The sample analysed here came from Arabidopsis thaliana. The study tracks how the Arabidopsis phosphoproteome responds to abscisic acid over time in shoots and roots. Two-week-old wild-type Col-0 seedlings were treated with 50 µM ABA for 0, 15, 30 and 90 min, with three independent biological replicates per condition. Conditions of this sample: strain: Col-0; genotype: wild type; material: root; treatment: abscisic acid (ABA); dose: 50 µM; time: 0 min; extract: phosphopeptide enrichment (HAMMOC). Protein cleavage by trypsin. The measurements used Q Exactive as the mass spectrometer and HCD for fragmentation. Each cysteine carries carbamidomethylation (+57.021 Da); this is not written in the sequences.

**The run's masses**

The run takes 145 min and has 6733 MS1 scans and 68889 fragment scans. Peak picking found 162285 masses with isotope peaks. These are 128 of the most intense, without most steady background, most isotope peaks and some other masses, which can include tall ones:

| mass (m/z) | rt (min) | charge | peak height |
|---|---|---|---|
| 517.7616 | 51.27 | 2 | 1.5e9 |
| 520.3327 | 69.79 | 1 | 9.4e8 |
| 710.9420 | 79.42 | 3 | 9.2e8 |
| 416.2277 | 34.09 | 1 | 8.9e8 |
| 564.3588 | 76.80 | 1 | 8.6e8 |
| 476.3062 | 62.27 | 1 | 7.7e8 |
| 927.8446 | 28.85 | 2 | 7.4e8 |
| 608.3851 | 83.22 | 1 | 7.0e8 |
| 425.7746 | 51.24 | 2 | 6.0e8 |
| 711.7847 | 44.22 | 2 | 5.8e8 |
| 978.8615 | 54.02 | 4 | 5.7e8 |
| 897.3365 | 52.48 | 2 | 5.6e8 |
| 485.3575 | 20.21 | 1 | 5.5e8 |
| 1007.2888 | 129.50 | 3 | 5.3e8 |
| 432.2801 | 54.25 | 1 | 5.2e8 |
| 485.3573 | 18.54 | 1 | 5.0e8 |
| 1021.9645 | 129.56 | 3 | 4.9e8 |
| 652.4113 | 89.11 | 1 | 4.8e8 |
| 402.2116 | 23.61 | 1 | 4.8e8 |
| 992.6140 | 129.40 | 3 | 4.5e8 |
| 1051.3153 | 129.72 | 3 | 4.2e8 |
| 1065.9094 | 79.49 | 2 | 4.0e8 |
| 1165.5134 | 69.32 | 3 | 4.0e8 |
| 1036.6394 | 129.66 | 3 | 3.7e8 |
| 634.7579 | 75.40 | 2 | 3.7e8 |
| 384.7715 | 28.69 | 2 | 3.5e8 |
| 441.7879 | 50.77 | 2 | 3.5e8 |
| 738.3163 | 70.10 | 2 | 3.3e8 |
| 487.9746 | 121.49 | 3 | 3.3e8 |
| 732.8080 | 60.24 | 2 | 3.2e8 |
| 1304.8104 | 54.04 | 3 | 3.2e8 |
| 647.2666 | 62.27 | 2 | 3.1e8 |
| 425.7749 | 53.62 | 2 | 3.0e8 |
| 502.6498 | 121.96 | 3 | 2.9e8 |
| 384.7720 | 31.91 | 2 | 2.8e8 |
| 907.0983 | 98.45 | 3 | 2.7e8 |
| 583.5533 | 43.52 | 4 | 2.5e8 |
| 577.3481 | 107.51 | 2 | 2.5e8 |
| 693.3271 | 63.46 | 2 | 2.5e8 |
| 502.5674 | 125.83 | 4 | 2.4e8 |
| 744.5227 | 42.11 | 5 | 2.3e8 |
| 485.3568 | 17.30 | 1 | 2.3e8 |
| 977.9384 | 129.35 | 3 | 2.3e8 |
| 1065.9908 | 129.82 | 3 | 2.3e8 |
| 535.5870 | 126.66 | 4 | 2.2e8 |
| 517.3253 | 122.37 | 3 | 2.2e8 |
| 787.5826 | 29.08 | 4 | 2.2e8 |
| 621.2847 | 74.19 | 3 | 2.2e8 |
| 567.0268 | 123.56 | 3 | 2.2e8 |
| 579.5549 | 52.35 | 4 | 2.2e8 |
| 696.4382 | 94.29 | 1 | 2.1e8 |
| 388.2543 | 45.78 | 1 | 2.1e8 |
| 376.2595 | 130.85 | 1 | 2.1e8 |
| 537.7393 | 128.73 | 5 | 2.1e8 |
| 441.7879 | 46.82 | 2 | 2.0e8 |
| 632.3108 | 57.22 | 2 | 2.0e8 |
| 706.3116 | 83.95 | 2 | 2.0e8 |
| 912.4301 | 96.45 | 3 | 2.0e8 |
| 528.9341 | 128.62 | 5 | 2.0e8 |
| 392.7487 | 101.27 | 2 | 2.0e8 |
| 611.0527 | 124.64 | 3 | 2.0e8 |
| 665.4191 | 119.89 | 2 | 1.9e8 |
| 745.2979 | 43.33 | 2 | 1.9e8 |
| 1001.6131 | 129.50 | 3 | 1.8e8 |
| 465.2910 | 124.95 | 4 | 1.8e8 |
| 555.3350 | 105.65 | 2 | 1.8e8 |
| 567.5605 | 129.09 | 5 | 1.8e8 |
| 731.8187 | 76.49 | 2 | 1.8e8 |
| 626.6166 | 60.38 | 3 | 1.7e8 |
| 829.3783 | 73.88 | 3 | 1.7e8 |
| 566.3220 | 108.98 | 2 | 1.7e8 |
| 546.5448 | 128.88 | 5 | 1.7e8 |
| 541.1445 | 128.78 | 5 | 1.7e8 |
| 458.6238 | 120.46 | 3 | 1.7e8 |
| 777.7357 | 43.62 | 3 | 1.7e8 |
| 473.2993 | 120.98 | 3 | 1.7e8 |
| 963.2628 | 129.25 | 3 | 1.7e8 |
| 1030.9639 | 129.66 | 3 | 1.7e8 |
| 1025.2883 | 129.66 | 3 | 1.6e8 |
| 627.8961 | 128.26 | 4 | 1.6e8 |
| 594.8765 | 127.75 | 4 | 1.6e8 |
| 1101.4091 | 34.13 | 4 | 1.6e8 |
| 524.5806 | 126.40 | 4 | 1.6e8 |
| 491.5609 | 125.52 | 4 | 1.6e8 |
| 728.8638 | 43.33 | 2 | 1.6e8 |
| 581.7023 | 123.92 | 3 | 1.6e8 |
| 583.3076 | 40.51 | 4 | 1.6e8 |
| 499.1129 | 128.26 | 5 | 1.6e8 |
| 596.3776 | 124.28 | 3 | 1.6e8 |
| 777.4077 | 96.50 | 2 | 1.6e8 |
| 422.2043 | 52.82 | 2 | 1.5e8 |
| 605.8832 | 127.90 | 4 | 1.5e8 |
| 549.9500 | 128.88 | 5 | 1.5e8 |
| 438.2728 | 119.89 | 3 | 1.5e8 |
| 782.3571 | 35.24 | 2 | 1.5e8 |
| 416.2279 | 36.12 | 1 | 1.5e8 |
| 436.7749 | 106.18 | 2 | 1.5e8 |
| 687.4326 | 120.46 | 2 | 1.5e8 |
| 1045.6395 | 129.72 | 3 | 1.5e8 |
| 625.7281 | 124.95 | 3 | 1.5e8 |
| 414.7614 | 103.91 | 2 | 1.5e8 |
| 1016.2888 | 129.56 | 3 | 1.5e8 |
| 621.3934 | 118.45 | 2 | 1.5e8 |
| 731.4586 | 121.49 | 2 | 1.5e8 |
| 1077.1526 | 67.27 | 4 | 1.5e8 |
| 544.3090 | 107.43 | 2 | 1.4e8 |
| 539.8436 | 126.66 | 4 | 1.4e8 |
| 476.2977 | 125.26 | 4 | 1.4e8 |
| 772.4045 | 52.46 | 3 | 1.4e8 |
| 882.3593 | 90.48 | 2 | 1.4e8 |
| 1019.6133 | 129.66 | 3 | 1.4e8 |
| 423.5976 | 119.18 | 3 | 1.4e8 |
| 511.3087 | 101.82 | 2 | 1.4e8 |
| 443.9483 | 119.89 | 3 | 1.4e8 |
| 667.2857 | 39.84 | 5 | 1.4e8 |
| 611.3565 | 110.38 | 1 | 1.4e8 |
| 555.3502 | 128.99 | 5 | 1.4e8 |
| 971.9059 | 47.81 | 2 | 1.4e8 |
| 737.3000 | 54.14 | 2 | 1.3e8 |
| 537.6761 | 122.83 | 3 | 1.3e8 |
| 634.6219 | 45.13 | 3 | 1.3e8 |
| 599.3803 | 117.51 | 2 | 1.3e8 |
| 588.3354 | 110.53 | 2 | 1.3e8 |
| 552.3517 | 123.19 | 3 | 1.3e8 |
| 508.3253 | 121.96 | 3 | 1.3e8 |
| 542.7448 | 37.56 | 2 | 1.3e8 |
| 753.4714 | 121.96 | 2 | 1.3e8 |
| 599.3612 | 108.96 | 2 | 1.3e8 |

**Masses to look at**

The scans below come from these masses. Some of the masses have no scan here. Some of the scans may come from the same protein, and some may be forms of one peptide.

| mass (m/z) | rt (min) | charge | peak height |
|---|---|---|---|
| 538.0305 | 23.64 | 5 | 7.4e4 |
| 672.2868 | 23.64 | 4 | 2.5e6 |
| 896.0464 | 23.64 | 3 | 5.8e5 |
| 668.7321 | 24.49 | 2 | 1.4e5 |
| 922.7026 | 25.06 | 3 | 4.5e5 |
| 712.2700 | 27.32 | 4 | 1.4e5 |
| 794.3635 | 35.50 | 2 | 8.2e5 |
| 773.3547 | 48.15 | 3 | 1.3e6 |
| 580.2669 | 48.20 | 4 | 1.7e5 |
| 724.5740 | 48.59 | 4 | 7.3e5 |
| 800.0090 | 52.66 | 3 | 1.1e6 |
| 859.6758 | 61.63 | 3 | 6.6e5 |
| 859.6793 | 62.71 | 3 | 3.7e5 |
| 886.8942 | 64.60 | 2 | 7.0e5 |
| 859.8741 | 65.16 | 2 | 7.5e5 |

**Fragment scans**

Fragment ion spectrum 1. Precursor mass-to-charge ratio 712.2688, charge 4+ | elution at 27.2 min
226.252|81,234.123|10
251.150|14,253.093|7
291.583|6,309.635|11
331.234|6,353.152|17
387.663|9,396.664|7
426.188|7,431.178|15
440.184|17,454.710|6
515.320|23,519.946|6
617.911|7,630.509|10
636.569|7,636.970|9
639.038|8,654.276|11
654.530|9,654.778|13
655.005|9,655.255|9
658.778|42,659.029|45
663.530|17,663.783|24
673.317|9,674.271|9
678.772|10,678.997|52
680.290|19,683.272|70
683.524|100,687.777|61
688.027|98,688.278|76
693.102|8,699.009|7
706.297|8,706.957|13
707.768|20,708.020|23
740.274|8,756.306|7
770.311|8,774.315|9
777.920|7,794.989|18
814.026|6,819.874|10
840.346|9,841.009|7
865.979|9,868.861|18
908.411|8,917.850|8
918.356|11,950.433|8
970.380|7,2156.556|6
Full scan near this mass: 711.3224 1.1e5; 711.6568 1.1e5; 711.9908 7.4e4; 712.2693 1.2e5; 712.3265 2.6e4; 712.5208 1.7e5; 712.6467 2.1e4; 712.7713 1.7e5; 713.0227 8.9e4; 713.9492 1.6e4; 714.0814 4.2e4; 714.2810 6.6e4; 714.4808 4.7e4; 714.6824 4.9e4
Ions assigned:
331.234 → y3
515.320 → y5
908.411 → y8
454.710 → y8^2
865.979 → y22^3
251.150 → b2
309.635 → b5^2
353.152 → b6^2
777.920 → b19^3
774.315 → b7-H3PO4
387.663 → b7-H3PO4^2
431.178 → b8-H3PO4^2
687.777 → precursor-H3PO4^4
707.768 → precursor-H2O^4
708.020 → precursor-NH3^4
688.027 → precursor-H3PO4^4 M+1
688.278 → precursor-H3PO4^4 M+2
Potential peptides:
  IHDHDSS(+79.97)SSSDS(+79.97)EHEKPES(+79.97)PSALK	outside chance, 15%
  IHDHDSS(+79.97)SS(+79.97)SDSEHEKPES(+79.97)PSALK	outside chance, 10%
  IHDHDSS(+79.97)SSS(+79.97)DSEHEKPES(+79.97)PSALK	outside chance, 10%
  IHDHDSSS(+79.97)SSDS(+79.97)EHEKPES(+79.97)PSALK	outside chance, 5%
The fragments leave the site open.
Protein: Reticulon-like protein B6 (RTNLB6, Q6DBN4), if the peptide is right

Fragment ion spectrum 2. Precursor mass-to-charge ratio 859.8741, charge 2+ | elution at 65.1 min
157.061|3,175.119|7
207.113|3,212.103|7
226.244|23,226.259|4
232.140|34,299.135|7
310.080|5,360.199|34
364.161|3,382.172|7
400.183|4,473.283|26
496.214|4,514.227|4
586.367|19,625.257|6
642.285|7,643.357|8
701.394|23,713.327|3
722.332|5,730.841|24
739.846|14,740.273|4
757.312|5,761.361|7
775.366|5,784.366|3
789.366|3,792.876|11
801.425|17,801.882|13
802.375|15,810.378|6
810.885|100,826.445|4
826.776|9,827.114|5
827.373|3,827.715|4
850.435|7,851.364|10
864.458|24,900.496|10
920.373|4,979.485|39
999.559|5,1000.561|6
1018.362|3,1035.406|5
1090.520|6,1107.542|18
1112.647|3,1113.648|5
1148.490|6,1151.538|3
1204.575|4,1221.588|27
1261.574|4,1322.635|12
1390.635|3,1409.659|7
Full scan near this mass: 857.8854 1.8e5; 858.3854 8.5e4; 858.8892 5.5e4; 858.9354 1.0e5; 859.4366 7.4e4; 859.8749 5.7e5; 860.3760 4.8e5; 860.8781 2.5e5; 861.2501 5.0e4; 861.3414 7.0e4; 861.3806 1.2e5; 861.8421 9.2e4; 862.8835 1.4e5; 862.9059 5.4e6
Ions assigned:
175.119 → y1
232.140 → y2
360.199 → y3
473.283 → y4
586.367 → y5
701.394 → y6
864.458 → y7
979.485 → y8
1107.542 → y9
1221.588 → y10
1322.635 → y11
1409.659 → y12
310.080 → b3
1090.520 → y9-NH3
739.846 → y13-H3PO4^2
775.366 → y14-H3PO4^2
212.103 → b3-H3PO4
299.135 → b4-H3PO4
400.183 → b5-H3PO4
514.227 → b6-H3PO4
642.285 → b7-H3PO4
757.312 → b8-H3PO4
920.373 → b9-H3PO4
1035.406 → b10-H3PO4
1148.490 → b11-H3PO4
1261.574 → b12-H3PO4
810.885 → precursor-H3PO4^2
851.364 → precursor-NH3^2
Potential peptides:
  AAS(+79.97)STNQDYDLLQGR	secure, 98%
Protein: Lysine-specific histone demethylase 1 homolog 3 (LDL3, F4JLS1)

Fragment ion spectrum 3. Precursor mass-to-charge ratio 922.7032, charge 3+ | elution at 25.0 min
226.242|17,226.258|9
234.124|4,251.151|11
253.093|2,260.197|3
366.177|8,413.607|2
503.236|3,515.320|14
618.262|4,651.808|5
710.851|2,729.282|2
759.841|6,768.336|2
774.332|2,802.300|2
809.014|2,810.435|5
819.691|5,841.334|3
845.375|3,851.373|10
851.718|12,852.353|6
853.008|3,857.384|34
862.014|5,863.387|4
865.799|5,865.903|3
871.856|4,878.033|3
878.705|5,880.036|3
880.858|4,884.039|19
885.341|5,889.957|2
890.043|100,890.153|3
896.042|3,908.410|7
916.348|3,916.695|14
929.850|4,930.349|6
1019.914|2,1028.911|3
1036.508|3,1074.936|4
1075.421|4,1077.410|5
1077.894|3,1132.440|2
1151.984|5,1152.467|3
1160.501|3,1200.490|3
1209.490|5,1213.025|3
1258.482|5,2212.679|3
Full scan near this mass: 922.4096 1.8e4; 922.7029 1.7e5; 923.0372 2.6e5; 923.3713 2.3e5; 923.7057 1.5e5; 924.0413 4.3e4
Ions assigned:
260.197 → y2
515.320 → y5
908.410 → y8
1036.508 → y9
651.808 → y11^2
759.841 → y13^2
1132.440 → y20^2
1258.482 → y22^2
251.151 → b2
366.177 → b3
503.236 → b4
618.262 → b5
865.799 → b15^2
929.850 → b16^2
810.435 → y8-H3PO4
710.851 → y13-H3PO4^2
852.353 → y15-NH3^2
1151.984 → y21-H3PO4^2
1209.490 → y22-H3PO4^2
880.858 → b16-H3PO4^2
1077.410 → b19-H3PO4^2
890.043 → precursor-H3PO4^3
916.695 → precursor-H2O^3
253.093 → internal HD
930.349 → b16^2 M+1
Potential peptides:
  IHDHDS(+79.97)SSSSDSEHEKPES(+79.97)PSALK	outside chance, 25%
  IHDHDSS(+79.97)SSSDSEHEKPES(+79.97)PSALK	outside chance, 20%
  IHDHDSSS(+79.97)SSDSEHEKPES(+79.97)PSALK	outside chance, 15%
  IHDHDSSSS(+79.97)SDSEHEKPES(+79.97)PSALK	outside chance, 15%
The fragments leave the site open.
Protein: Reticulon-like protein B6 (RTNLB6, Q6DBN4), if the peptide is right

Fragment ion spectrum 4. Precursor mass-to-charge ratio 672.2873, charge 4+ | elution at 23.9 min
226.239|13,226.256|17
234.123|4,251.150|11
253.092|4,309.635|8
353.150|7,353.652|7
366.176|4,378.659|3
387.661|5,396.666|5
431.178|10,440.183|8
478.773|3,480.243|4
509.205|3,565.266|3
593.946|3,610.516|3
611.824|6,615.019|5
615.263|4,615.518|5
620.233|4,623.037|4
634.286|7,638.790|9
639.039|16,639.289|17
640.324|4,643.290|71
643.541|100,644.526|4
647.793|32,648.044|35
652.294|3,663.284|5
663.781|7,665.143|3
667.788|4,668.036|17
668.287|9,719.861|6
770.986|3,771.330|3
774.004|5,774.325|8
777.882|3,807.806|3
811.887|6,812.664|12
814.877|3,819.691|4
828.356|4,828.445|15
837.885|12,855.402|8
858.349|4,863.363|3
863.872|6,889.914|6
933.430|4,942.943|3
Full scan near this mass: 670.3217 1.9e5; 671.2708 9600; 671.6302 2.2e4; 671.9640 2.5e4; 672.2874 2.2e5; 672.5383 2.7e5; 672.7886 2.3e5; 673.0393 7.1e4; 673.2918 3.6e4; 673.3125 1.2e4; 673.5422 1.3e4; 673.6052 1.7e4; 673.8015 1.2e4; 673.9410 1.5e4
Ions assigned:
828.445 → y8
478.773 → y9^2
611.824 → y11^2
719.861 → y13^2
480.243 → y13^3
774.325 → y21^3
812.664 → y22^3
858.349 → y23^3
251.150 → b2
366.176 → b3
309.635 → b5^2
353.150 → b6^2
396.666 → b7^2
440.183 → b8^2
620.233 → b16^3
811.887 → y15-H3PO4^2
855.402 → y16-H3PO4^2
387.661 → b7-H2O^2
431.178 → b8-H2O^2
647.793 → precursor-H3PO4^4
667.788 → precursor-H2O^4
668.036 → precursor-NH3^4
648.044 → precursor-H3PO4^4 M+1
668.287 → precursor-NH3^4 M+1
Potential peptides:
  IHDHDSSSSS(+79.97)DSEHEKPESPSALK	favoured, 65%
  IHDHDSSSS(+79.97)SDSEHEKPESPSALK	outside chance, 15%
  IHDHDSSSSSDS(+79.97)EHEKPESPSALK	outside chance, 5%
  IHDHDSS(+79.97)SSSDSEHEKPESPSALK	outside chance, 5%
The fragments leave the site open.
Protein: Reticulon-like protein B6 (RTNLB6, Q6DBN4)

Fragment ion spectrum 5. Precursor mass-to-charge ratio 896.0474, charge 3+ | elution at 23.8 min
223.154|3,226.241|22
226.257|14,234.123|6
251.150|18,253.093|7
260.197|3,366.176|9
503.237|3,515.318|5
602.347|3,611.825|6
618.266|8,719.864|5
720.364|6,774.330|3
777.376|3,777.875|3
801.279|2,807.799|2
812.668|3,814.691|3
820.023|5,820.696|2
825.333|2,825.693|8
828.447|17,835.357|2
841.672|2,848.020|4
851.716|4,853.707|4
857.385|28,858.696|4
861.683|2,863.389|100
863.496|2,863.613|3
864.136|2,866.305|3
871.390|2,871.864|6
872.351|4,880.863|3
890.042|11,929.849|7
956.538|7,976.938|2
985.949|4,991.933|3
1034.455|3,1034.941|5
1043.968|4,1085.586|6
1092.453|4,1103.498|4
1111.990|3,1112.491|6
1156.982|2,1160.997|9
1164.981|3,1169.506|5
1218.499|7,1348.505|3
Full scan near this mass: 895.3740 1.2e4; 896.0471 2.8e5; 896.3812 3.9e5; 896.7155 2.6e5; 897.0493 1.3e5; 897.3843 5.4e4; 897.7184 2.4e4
Ions assigned:
260.197 → y2
515.318 → y5
602.347 → y6
828.447 → y8
956.538 → y9
1085.586 → y10
611.825 → y11^2
719.864 → y13^2
777.376 → y14^2
1034.941 → y19^2
1092.453 → y20^2
774.330 → y21^3
1218.499 → y22^2
812.668 → y22^3
251.150 → b2
366.176 → b3
503.237 → b4
618.266 → b5
801.279 → b14^2
929.849 → b16^2
985.949 → y19-H3PO4^2
1111.990 → y21-H3PO4^2
1169.506 → y22-H3PO4^2
880.863 → b16-H3PO4^2
1164.981 → b22-H3PO4^2
223.154 → a2
863.389 → precursor-H3PO4^3
890.042 → precursor-H2O^3
253.093 → internal HD
720.364 → y13^2 M+1
777.875 → y14^2 M+1
1112.491 → y21-H3PO4^2 M+1
Potential peptides:
  IHDHDSS(+79.97)SSSDSEHEKPESPSALK	outside chance, 35%
  IHDHDS(+79.97)SSSSDSEHEKPESPSALK	outside chance, 20%
  IHDHDSSS(+79.97)SSDSEHEKPESPSALK	outside chance, 15%
  IHDHDSSSSS(+79.97)DSEHEKPESPSALK	outside chance, 15%
The fragments leave the site open.
Protein: Reticulon-like protein B6 (RTNLB6, Q6DBN4)

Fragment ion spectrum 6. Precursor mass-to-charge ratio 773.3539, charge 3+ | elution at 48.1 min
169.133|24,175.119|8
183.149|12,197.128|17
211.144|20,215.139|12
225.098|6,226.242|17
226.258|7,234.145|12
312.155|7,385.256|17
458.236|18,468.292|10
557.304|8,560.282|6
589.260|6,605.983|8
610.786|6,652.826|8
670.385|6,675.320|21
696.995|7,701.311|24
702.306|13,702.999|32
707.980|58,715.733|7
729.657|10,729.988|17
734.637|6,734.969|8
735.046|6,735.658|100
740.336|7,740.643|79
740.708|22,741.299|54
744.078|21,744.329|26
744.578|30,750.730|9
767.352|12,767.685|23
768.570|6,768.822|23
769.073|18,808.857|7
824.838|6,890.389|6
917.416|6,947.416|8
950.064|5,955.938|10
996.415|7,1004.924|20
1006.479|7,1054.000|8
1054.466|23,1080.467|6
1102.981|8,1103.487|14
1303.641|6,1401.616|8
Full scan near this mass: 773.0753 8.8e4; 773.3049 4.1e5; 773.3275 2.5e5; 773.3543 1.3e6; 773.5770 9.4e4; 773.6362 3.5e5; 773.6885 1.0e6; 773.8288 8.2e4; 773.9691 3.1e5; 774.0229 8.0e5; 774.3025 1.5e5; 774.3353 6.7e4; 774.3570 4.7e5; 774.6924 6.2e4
Ions assigned:
234.145 → y2
458.236 → y4
557.304 → y5
670.385 → y6
1080.467 → y9
1401.616 → y12
701.311 → y12^2
808.857 → y14^2
890.389 → y15^2
947.416 → y16^2
1004.924 → y17^2
1054.466 → y18^2
1102.981 → y19^2
735.658 → y19^3
211.144 → b2
824.838 → b14^2
560.282 → y10-H3PO4^2
1303.641 → y12-H3PO4
955.938 → y17-H3PO4^2
996.415 → y17-NH3^2
1054.000 → y19-H3PO4^2
610.786 → b11-H2O^2
183.149 → a2
767.352 → precursor-H2O^3
312.155 → internal PVD
589.260 → internal PVDNY
767.685 → precursor-H2O^3 M+1
1103.487 → y19^2 M+1
Potential peptides:
  IPVDNYSQPSHS(+79.97)NELVSHSK	secure, 98%
Protein: Lysine-specific histone demethylase 1 homolog 3 (LDL3, F4JLS1)

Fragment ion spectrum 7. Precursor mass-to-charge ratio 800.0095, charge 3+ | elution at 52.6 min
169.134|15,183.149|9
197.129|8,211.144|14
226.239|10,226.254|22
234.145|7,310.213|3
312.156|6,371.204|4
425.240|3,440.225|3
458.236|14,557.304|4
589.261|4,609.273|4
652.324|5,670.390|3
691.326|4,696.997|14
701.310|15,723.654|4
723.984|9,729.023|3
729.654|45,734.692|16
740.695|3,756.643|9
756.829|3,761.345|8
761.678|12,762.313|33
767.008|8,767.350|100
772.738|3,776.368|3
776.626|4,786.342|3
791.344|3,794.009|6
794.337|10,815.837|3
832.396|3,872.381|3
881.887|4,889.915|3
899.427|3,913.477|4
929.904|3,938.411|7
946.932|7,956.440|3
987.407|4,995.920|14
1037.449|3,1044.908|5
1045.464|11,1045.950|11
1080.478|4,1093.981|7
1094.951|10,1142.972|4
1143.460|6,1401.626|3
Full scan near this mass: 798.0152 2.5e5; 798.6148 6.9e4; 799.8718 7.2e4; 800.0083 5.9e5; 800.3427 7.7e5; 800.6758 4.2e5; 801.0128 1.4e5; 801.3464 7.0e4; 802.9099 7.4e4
Against scan 6, this peptide measures about 79.97 Da heavier. Shared peaks include that scan's b2, y2, y4, y5, y6, y9, y12 and y12^2. Shifted by that mass, divided by the ion's charge: scan 6's y17^2 to 1044.908, y19^2 to 1142.972, y19^3 to 762.313.
Ions assigned:
234.145 → y2
371.204 → y3
458.236 → y4
557.304 → y5
670.390 → y6
913.477 → y8
1080.478 → y9
609.273 → y10^2
1401.626 → y12
701.310 → y12^2
1044.908 → y17^2
1142.972 → y19^2
762.313 → y19^3
211.144 → b2
310.213 → b3
425.240 → b4
440.225 → y4-H2O
652.324 → y12-H3PO4^2
756.829 → y13-NH3^2
938.411 → y16-H3PO4^2
995.920 → y17-H3PO4^2
1045.464 → y18-H3PO4^2
1093.981 → y19-H3PO4^2
899.427 → b8-H3PO4
815.837 → b14-H3PO4^2
872.381 → b15-H3PO4^2
183.149 → a2
767.350 → precursor-H3PO4^3
794.009 → precursor-H2O^3
794.337 → precursor-NH3^3
169.134 → internal PV-CO
197.129 → internal PV
312.156 → internal PVD
589.261 → internal PVDNY
Potential peptides:
  IPVDNYS(+79.97)QPSHS(+79.97)NELVSHSK	probable, 90%
Protein: Lysine-specific histone demethylase 1 homolog 3 (LDL3, F4JLS1)

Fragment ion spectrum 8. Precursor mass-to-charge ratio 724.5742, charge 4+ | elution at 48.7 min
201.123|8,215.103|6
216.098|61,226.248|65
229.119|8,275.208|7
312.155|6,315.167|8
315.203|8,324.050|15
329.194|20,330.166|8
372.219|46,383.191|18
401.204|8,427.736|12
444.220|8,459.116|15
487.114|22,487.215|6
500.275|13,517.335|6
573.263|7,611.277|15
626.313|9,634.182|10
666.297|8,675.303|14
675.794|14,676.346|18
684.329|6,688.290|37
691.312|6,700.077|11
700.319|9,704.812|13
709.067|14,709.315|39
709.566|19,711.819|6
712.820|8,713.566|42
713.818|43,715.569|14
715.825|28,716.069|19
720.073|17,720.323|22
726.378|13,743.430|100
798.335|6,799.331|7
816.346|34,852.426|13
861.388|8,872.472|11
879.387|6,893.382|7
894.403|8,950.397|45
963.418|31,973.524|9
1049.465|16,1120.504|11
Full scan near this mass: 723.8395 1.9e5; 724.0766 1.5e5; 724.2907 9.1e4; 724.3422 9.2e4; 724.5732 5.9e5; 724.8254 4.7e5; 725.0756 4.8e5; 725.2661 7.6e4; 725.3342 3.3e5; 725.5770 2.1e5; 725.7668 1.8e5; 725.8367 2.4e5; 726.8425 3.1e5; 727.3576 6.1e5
Ions assigned:
666.297 → y11^2
715.825 → y12^2
799.331 → y13^2
229.119 → b2
500.275 → b5
201.123 → a2
700.077 → precursor-H3PO4^4
720.073 → precursor-H2O^4
720.323 → precursor-NH3^4
Potential peptides:
  DILASDEDNILVS(+79.97)VET(+79.97)AM(+15.99)GTICKPK	uncertain, 40%
  DILASDEDNILVS(+79.97)VETAM(+15.99)GT(+79.97)ICKPK	outside chance, 15%
The fragments leave the site open.
Protein: Acyl-CoA N-acyltransferase with RING/FYVE/PHD-type zinc finger protein (At1g05380, Q9ZW00), if the peptide is right

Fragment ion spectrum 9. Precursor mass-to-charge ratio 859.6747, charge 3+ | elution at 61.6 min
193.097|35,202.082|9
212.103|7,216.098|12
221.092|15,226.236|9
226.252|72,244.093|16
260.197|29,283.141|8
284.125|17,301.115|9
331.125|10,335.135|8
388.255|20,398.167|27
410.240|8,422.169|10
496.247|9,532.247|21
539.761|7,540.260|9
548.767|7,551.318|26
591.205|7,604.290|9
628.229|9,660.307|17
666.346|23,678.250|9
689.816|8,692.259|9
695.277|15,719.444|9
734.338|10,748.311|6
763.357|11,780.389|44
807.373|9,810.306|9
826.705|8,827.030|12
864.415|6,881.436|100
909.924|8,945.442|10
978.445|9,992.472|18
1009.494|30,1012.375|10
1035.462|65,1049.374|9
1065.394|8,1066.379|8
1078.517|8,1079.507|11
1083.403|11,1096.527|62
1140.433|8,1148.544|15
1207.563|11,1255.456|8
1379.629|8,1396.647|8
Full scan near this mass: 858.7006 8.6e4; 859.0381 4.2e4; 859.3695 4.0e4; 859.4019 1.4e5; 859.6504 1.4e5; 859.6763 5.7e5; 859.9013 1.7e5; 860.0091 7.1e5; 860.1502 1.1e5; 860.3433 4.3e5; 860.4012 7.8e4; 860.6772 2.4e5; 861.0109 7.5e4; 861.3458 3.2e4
Ions assigned:
260.197 → y2
388.255 → y3
551.318 → y4
666.346 → y5
780.389 → y6
881.436 → y7
1009.494 → y8
1096.527 → y9
548.767 → y9^2
734.338 → y13^2
221.092 → b2
335.135 → b3
422.169 → b4
763.357 → y6-NH3
864.415 → y7-NH3
992.472 → y8-NH3
496.247 → y8-H2O^2
1078.517 → y9-H2O
1079.507 → y9-NH3
539.761 → y9-H2O^2
1207.563 → y10-NH3
689.816 → y12-H2O^2
695.277 → b7-H3PO4
810.306 → b8-H3PO4
1083.403 → b11-H3PO4
1255.456 → b13-H3PO4
193.097 → a2
202.082 → internal NS
216.098 → internal QS
244.093 → internal DQ
301.115 → internal GDQ
331.125 → internal DQS
540.260 → y9-H2O^2 M+1
Potential peptides:
  GYNSGS(+79.97)FDDSAGDQSQTNDYQLK	favoured, 80%
  GYNSGSFDDS(+79.97)AGDQSQTNDYQLK	outside chance, 10%
  GYNS(+79.97)GSFDDSAGDQSQTNDYQLK	outside chance, 10%
The fragments leave the site open.
Protein: Uncharacterized protein (At3g13910, A0A1I9LQ26)

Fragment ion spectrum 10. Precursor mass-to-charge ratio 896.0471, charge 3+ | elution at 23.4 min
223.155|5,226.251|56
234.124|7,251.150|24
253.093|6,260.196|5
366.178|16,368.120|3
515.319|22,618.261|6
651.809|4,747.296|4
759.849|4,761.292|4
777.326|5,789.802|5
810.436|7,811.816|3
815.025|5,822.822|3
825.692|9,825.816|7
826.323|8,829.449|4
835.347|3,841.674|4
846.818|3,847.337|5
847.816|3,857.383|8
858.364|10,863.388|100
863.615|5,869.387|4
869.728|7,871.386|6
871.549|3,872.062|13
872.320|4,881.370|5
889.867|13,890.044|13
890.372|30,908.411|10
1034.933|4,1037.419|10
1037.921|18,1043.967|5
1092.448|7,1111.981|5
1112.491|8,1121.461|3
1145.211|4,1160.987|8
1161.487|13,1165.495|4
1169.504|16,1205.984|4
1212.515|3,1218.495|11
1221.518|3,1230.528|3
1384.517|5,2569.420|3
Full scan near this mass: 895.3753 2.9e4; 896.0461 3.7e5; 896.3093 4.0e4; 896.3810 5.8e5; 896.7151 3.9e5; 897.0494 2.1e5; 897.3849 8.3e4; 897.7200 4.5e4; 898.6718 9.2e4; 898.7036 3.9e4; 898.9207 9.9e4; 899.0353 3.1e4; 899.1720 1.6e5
Ions assigned:
260.196 → y2
515.319 → y5
908.411 → y8
651.809 → y11^2
759.849 → y13^2
1034.933 → y19^2
1092.448 → y20^2
1160.987 → y21^2
1218.495 → y22^2
251.150 → b2
366.178 → b3
618.261 → b5
1384.517 → b13
761.292 → b14^2
825.816 → b15^2
889.867 → b16^2
810.436 → y8-H3PO4
1111.981 → y21-H3PO4^2
1169.504 → y22-H3PO4^2
1037.419 → b19-H3PO4^2
1221.518 → b23-H3PO4^2
223.155 → a2
863.388 → precursor-H3PO4^3
890.044 → precursor-H2O^3
890.372 → precursor-NH3^3
253.093 → internal HD
368.120 → internal DHD
826.323 → b15^2 M+1
1037.921 → b19-H3PO4^2 M+1
1112.491 → y21-H3PO4^2 M+1
1161.487 → y21^2 M+1
Potential peptides:
  IHDHDSSSSSDSEHEKPES(+79.97)PSALK	secure, 99%
Protein: Reticulon-like protein B6 (RTNLB6, Q6DBN4)

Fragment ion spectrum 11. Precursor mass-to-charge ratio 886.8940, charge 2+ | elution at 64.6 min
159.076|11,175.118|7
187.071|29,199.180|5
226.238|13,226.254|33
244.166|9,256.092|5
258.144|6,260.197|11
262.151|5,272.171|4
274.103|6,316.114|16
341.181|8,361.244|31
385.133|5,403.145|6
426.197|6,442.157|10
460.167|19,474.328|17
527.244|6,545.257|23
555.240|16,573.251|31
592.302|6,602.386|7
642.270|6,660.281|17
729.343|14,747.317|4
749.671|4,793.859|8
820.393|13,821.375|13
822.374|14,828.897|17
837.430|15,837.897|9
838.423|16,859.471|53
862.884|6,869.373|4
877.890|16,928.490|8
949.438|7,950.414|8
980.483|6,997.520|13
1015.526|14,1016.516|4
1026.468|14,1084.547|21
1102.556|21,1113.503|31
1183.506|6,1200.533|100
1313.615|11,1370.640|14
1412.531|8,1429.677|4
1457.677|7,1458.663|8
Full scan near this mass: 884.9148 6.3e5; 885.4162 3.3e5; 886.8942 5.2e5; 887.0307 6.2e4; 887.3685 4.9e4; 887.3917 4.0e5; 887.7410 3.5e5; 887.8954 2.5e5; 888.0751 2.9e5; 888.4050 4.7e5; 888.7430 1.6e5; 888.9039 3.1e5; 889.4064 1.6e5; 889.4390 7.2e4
Ions assigned:
260.197 → y2
361.244 → y3
474.328 → y4
602.386 → y5
859.471 → y7
1026.468 → y8
1113.503 → y9
1200.533 → y10
1313.615 → y11
1370.640 → y12
1457.677 → y13
729.343 → y13^2
793.859 → y14^2
187.071 → b2
316.114 → b3
403.145 → b4
460.167 → b5
573.251 → b6
660.281 → b7
747.317 → b8
1412.531 → b13
928.490 → y8-H3PO4
1015.526 → y9-H3PO4
1102.556 → y10-H3PO4
1183.506 → y10-NH3
385.133 → b4-H2O
442.157 → b5-H2O
555.240 → b6-H2O
642.270 → b7-H2O
159.076 → a2
545.257 → a6
837.897 → precursor-H3PO4^2
877.890 → precursor-H2O^2
256.092 → internal ESG-H2O
258.144 → internal SGI
274.103 → internal ESG
Potential peptides:
  GEESGISSS(+79.97)PCQITLK	secure, 99%
Protein: Acyl-CoA N-acyltransferase with RING/FYVE/PHD-type zinc finger protein (At1g05380, Q9ZW00)

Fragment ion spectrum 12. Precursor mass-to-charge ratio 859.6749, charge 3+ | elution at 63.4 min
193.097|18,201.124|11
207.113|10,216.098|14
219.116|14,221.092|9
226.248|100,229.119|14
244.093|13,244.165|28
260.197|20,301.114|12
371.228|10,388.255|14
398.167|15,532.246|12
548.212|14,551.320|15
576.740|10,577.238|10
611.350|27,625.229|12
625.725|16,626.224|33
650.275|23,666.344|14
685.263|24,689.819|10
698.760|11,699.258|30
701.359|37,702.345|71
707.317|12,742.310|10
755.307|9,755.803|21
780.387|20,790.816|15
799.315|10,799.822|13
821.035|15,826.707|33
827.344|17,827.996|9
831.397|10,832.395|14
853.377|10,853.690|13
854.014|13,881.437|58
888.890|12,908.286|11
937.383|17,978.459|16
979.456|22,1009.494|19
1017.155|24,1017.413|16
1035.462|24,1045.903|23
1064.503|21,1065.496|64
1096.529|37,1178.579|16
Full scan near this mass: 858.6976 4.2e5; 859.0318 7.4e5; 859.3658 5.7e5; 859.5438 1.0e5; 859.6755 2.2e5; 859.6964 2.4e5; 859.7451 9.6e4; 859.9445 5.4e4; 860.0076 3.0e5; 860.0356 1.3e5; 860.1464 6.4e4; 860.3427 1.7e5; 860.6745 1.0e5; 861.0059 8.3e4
Ions assigned:
260.197 → y2
388.255 → y3
551.320 → y4
666.344 → y5
780.387 → y6
881.437 → y7
1009.494 → y8
1096.529 → y9
221.092 → b2
908.286 → b8
371.228 → y3-NH3
689.819 → y12-H2O^2
548.212 → b6-H3PO4
193.097 → a2
216.098 → internal SAG
244.093 → internal AGD
301.114 → internal GDQ
Potential peptides:
  GYNS(+79.97)GSFDDSAGDQSQTNDYQLK	uncertain, 50%
  GYNSGS(+79.97)FDDSAGDQSQTNDYQLK	outside chance, 35%
  GYNSGSFDDS(+79.97)AGDQSQTNDYQLK	outside chance, 10%
The fragments leave the site open.
Protein: Uncharacterized protein (At3g13910, A0A1I9LQ26)

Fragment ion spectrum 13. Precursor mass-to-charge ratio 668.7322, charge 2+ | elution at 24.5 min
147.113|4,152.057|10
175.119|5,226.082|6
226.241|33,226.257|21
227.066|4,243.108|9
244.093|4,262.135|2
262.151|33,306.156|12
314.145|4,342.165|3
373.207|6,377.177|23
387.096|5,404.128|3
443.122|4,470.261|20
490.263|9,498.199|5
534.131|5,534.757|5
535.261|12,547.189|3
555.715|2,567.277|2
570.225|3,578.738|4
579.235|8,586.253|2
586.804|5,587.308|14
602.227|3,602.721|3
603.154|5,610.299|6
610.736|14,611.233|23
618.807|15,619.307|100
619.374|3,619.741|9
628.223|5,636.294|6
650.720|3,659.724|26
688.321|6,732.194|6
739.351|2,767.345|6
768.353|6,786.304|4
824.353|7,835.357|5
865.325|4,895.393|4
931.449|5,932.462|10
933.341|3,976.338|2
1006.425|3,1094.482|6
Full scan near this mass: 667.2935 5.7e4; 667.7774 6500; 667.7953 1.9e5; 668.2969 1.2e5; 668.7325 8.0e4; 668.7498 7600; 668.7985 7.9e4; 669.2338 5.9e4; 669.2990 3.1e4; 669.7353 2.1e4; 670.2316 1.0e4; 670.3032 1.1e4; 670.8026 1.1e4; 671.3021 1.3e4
Ions assigned:
175.119 → y1
262.151 → y2
377.177 → y3
490.263 → y4
619.307 → y5
786.304 → y6
933.341 → y7
547.189 → y8^2
244.093 → b2
404.128 → b3
688.321 → y6-H3PO4
835.357 → y7-H3PO4
498.199 → y8-H3PO4^2
555.715 → y9-H3PO4^2
226.082 → b2-H2O
227.066 → b2-NH3
387.096 → b3-NH3
534.131 → b4-NH3
619.741 → precursor-H3PO4^2
659.724 → precursor-H2O^2
Potential peptides:
  QDCM(+15.99)S(+79.97)EIDSR	secure, 99%
Protein: Lysine-specific histone demethylase 1 homolog 3 (LDL3, F4JLS1)

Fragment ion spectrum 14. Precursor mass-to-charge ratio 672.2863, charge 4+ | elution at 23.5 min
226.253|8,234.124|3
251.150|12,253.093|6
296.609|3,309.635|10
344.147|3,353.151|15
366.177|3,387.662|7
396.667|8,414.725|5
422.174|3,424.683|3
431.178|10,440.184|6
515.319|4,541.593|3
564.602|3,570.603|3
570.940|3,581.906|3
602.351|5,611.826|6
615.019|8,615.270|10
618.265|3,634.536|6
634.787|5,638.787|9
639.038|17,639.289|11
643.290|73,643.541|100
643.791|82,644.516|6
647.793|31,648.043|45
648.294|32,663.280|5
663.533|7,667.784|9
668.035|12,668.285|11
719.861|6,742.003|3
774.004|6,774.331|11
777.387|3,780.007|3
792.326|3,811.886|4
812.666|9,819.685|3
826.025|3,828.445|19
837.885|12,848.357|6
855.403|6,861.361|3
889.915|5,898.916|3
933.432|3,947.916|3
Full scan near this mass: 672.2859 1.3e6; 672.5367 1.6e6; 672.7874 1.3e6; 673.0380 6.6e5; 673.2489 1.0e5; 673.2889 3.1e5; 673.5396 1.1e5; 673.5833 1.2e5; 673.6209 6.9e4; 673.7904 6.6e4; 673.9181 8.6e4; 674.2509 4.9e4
Same neutral mass as scan 10, in a different charge state and at about the same time. A modification may sit on another residue here, which would move the fragments between the two sites. Shared peaks include scan 10's b2, b3, b5 and y5.
Ions assigned:
515.319 → y5
602.351 → y6
828.445 → y8
414.725 → y8^2
611.826 → y11^2
719.861 → y13^2
947.916 → y17^2
774.331 → y21^3
812.666 → y22^3
251.150 → b2
366.177 → b3
618.265 → b5
309.635 → b5^2
353.151 → b6^2
792.326 → b7
396.667 → b7^2
440.184 → b8^2
811.886 → y15-H3PO4^2
855.403 → y16-H3PO4^2
898.916 → y17-H3PO4^2
344.147 → b6-H2O^2
387.662 → b7-H2O^2
431.178 → b8-H2O^2
647.793 → precursor-H3PO4^4
667.784 → precursor-H2O^4
668.035 → precursor-NH3^4
648.043 → precursor-H3PO4^4 M+1
648.294 → precursor-H3PO4^4 M+2
668.285 → precursor-NH3^4 M+1
Potential peptides:
  IHDHDSSSSS(+79.97)DSEHEKPESPSALK	favoured, 75%
  IHDHDSSSS(+79.97)SDSEHEKPESPSALK	outside chance, 15%
The fragments leave the site open.
Protein: Reticulon-like protein B6 (RTNLB6, Q6DBN4)

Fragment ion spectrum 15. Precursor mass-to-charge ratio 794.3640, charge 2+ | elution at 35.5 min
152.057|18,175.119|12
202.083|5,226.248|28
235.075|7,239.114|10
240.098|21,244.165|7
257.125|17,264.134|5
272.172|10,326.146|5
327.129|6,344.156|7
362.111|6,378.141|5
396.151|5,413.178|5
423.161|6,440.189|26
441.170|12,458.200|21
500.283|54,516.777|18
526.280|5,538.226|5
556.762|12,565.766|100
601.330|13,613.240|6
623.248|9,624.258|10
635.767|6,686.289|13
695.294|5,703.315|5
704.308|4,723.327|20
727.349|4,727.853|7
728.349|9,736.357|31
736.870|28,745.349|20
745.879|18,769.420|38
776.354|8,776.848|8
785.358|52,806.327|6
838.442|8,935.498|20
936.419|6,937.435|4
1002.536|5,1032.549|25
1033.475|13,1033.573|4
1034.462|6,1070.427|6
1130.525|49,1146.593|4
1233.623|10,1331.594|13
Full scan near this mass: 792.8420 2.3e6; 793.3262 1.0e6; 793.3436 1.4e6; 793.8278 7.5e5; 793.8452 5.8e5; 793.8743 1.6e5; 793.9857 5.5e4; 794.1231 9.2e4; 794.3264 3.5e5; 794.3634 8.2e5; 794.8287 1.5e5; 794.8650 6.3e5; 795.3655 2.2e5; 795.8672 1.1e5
Ions assigned:
175.119 → y1
500.283 → y4
601.330 → y5
769.420 → y7
936.419 → y8
1033.475 → y9
1130.525 → y10
565.766 → y10^2
1331.594 → y12
257.125 → b2
344.156 → b3
458.200 → b4
838.442 → y8-H3PO4
935.498 → y9-H3PO4
1032.549 → y10-H3PO4
516.777 → y10-H3PO4^2
556.762 → y10-H2O^2
1146.593 → y11-H3PO4
1233.623 → y12-H3PO4
239.114 → b2-H2O
240.098 → b2-NH3
326.146 → b3-H2O
327.129 → b3-NH3
440.189 → b4-H2O
441.170 → b4-NH3
538.226 → b5-NH3
1070.427 → b10-H2O
785.358 → precursor-H2O^2
202.083 → internal SN
362.111 → internal PPS(+79.97)
Potential peptides:
  QQSNPPS(+79.97)PATPVER	secure, 99%
Protein: Dof zinc finger protein DOF1.8 (DOF1.8, Q84JQ8)

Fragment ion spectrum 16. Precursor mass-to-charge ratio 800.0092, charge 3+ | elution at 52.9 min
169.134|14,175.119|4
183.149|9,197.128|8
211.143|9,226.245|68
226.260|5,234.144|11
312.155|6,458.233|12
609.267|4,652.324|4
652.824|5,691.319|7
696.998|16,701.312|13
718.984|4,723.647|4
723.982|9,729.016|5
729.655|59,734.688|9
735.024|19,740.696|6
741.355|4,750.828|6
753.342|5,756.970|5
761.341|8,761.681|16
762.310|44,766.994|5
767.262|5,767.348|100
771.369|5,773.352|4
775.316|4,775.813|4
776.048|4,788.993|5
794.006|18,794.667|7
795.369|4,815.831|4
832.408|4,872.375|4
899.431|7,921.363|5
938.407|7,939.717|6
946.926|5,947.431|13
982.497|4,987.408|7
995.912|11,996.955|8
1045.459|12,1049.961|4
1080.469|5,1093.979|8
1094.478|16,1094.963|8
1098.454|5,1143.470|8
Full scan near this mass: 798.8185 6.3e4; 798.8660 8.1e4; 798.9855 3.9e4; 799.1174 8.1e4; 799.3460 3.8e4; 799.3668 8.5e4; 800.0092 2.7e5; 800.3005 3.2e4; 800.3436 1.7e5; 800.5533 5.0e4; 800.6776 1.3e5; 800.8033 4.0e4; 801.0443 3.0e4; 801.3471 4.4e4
The same precursor as scan 7 and at about the same time. Recurring here: scan 7's b2, y2, y4, y9, y10^2, y12^2 and y19^3.
Ions assigned:
234.144 → y2
458.233 → y4
1080.469 → y9
609.267 → y10^2
701.312 → y12^2
762.310 → y19^3
211.143 → b2
921.363 → b15^2
982.497 → y9-H3PO4
652.324 → y12-H3PO4^2
938.407 → y16-H3PO4^2
995.912 → y17-H3PO4^2
1045.459 → y18-H3PO4^2
1093.979 → y19-H3PO4^2
771.369 → b7-H3PO4
899.431 → b8-H3PO4
815.831 → b14-H3PO4^2
872.375 → b15-H3PO4^2
183.149 → a2
767.348 → precursor-H3PO4^3
794.006 → precursor-H2O^3
312.155 → internal PVD
652.824 → y12-H3PO4^2 M+1
1094.478 → y19-H3PO4^2 M+1
Potential peptides:
  IPVDNYS(+79.97)QPSHS(+79.97)NELVSHSK	probable, 95%
Protein: Lysine-specific histone demethylase 1 homolog 3 (LDL3, F4JLS1)

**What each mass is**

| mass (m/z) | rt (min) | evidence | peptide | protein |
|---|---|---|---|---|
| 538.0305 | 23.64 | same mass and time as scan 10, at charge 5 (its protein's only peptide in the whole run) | IHDHDSSSSSDSEHEKPES(+79.97)PSALK | RTNLB6 (rests on one peptide) |
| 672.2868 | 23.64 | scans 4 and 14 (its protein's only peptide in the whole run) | IHDHDSSSSS(+79.97)DSEHEKPESPSALK (site uncertain) | RTNLB6 (rests on one peptide) |
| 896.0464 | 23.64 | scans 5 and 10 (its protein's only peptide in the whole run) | IHDHDSSSSSDSEHEKPES(+79.97)PSALK | RTNLB6 (rests on one peptide) |
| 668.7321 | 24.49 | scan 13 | QDCM(+15.99)S(+79.97)EIDSR | LDL3 |
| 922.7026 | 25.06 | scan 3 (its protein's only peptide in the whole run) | IHDHDS(+79.97)SSSSDSEHEKPES(+79.97)PSALK (only a guess) | RTNLB6, if the peptide is right (rests on one peptide) |
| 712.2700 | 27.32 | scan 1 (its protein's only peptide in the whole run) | IHDHDSS(+79.97)SSSDS(+79.97)EHEKPES(+79.97)PSALK (only a guess) | RTNLB6, if the peptide is right (rests on one peptide) |
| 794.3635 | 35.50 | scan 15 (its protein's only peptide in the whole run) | QQSNPPS(+79.97)PATPVER | DOF1.8 (rests on one peptide) |
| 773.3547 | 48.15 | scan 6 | IPVDNYSQPSHS(+79.97)NELVSHSK | LDL3 |
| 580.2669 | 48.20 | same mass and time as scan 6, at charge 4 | IPVDNYSQPSHS(+79.97)NELVSHSK | LDL3 |
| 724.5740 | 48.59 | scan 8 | DILASDEDNILVS(+79.97)VET(+79.97)AM(+15.99)GTICKPK (only a guess) | Acyl-CoA N-acyltransferase with RING/FYVE/PHD-type zinc finger protein (Q9ZW00), if the peptide is right |
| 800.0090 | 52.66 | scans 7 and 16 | IPVDNYS(+79.97)QPSHS(+79.97)NELVSHSK | LDL3 |
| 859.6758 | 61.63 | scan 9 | GYNSGS(+79.97)FDDSAGDQSQTNDYQLK (site uncertain) | Uncharacterized protein (A0A1I9LQ26) |
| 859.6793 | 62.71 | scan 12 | GYNS(+79.97)GSFDDSAGDQSQTNDYQLK (site uncertain) | Uncharacterized protein (A0A1I9LQ26) |
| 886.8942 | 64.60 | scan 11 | GEESGISSS(+79.97)PCQITLK | Acyl-CoA N-acyltransferase with RING/FYVE/PHD-type zinc finger protein (Q9ZW00) |
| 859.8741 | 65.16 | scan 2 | AAS(+79.97)STNQDYDLLQGR | LDL3 |

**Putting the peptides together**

- Scans 2, 6, 7, 13 and 16: 3 peptides of Lysine-specific histone demethylase 1 homolog 3 (LDL3, F4JLS1). These scans cover residues 478-492, 1392-1401 and 1423-1442 of its 1628 residues.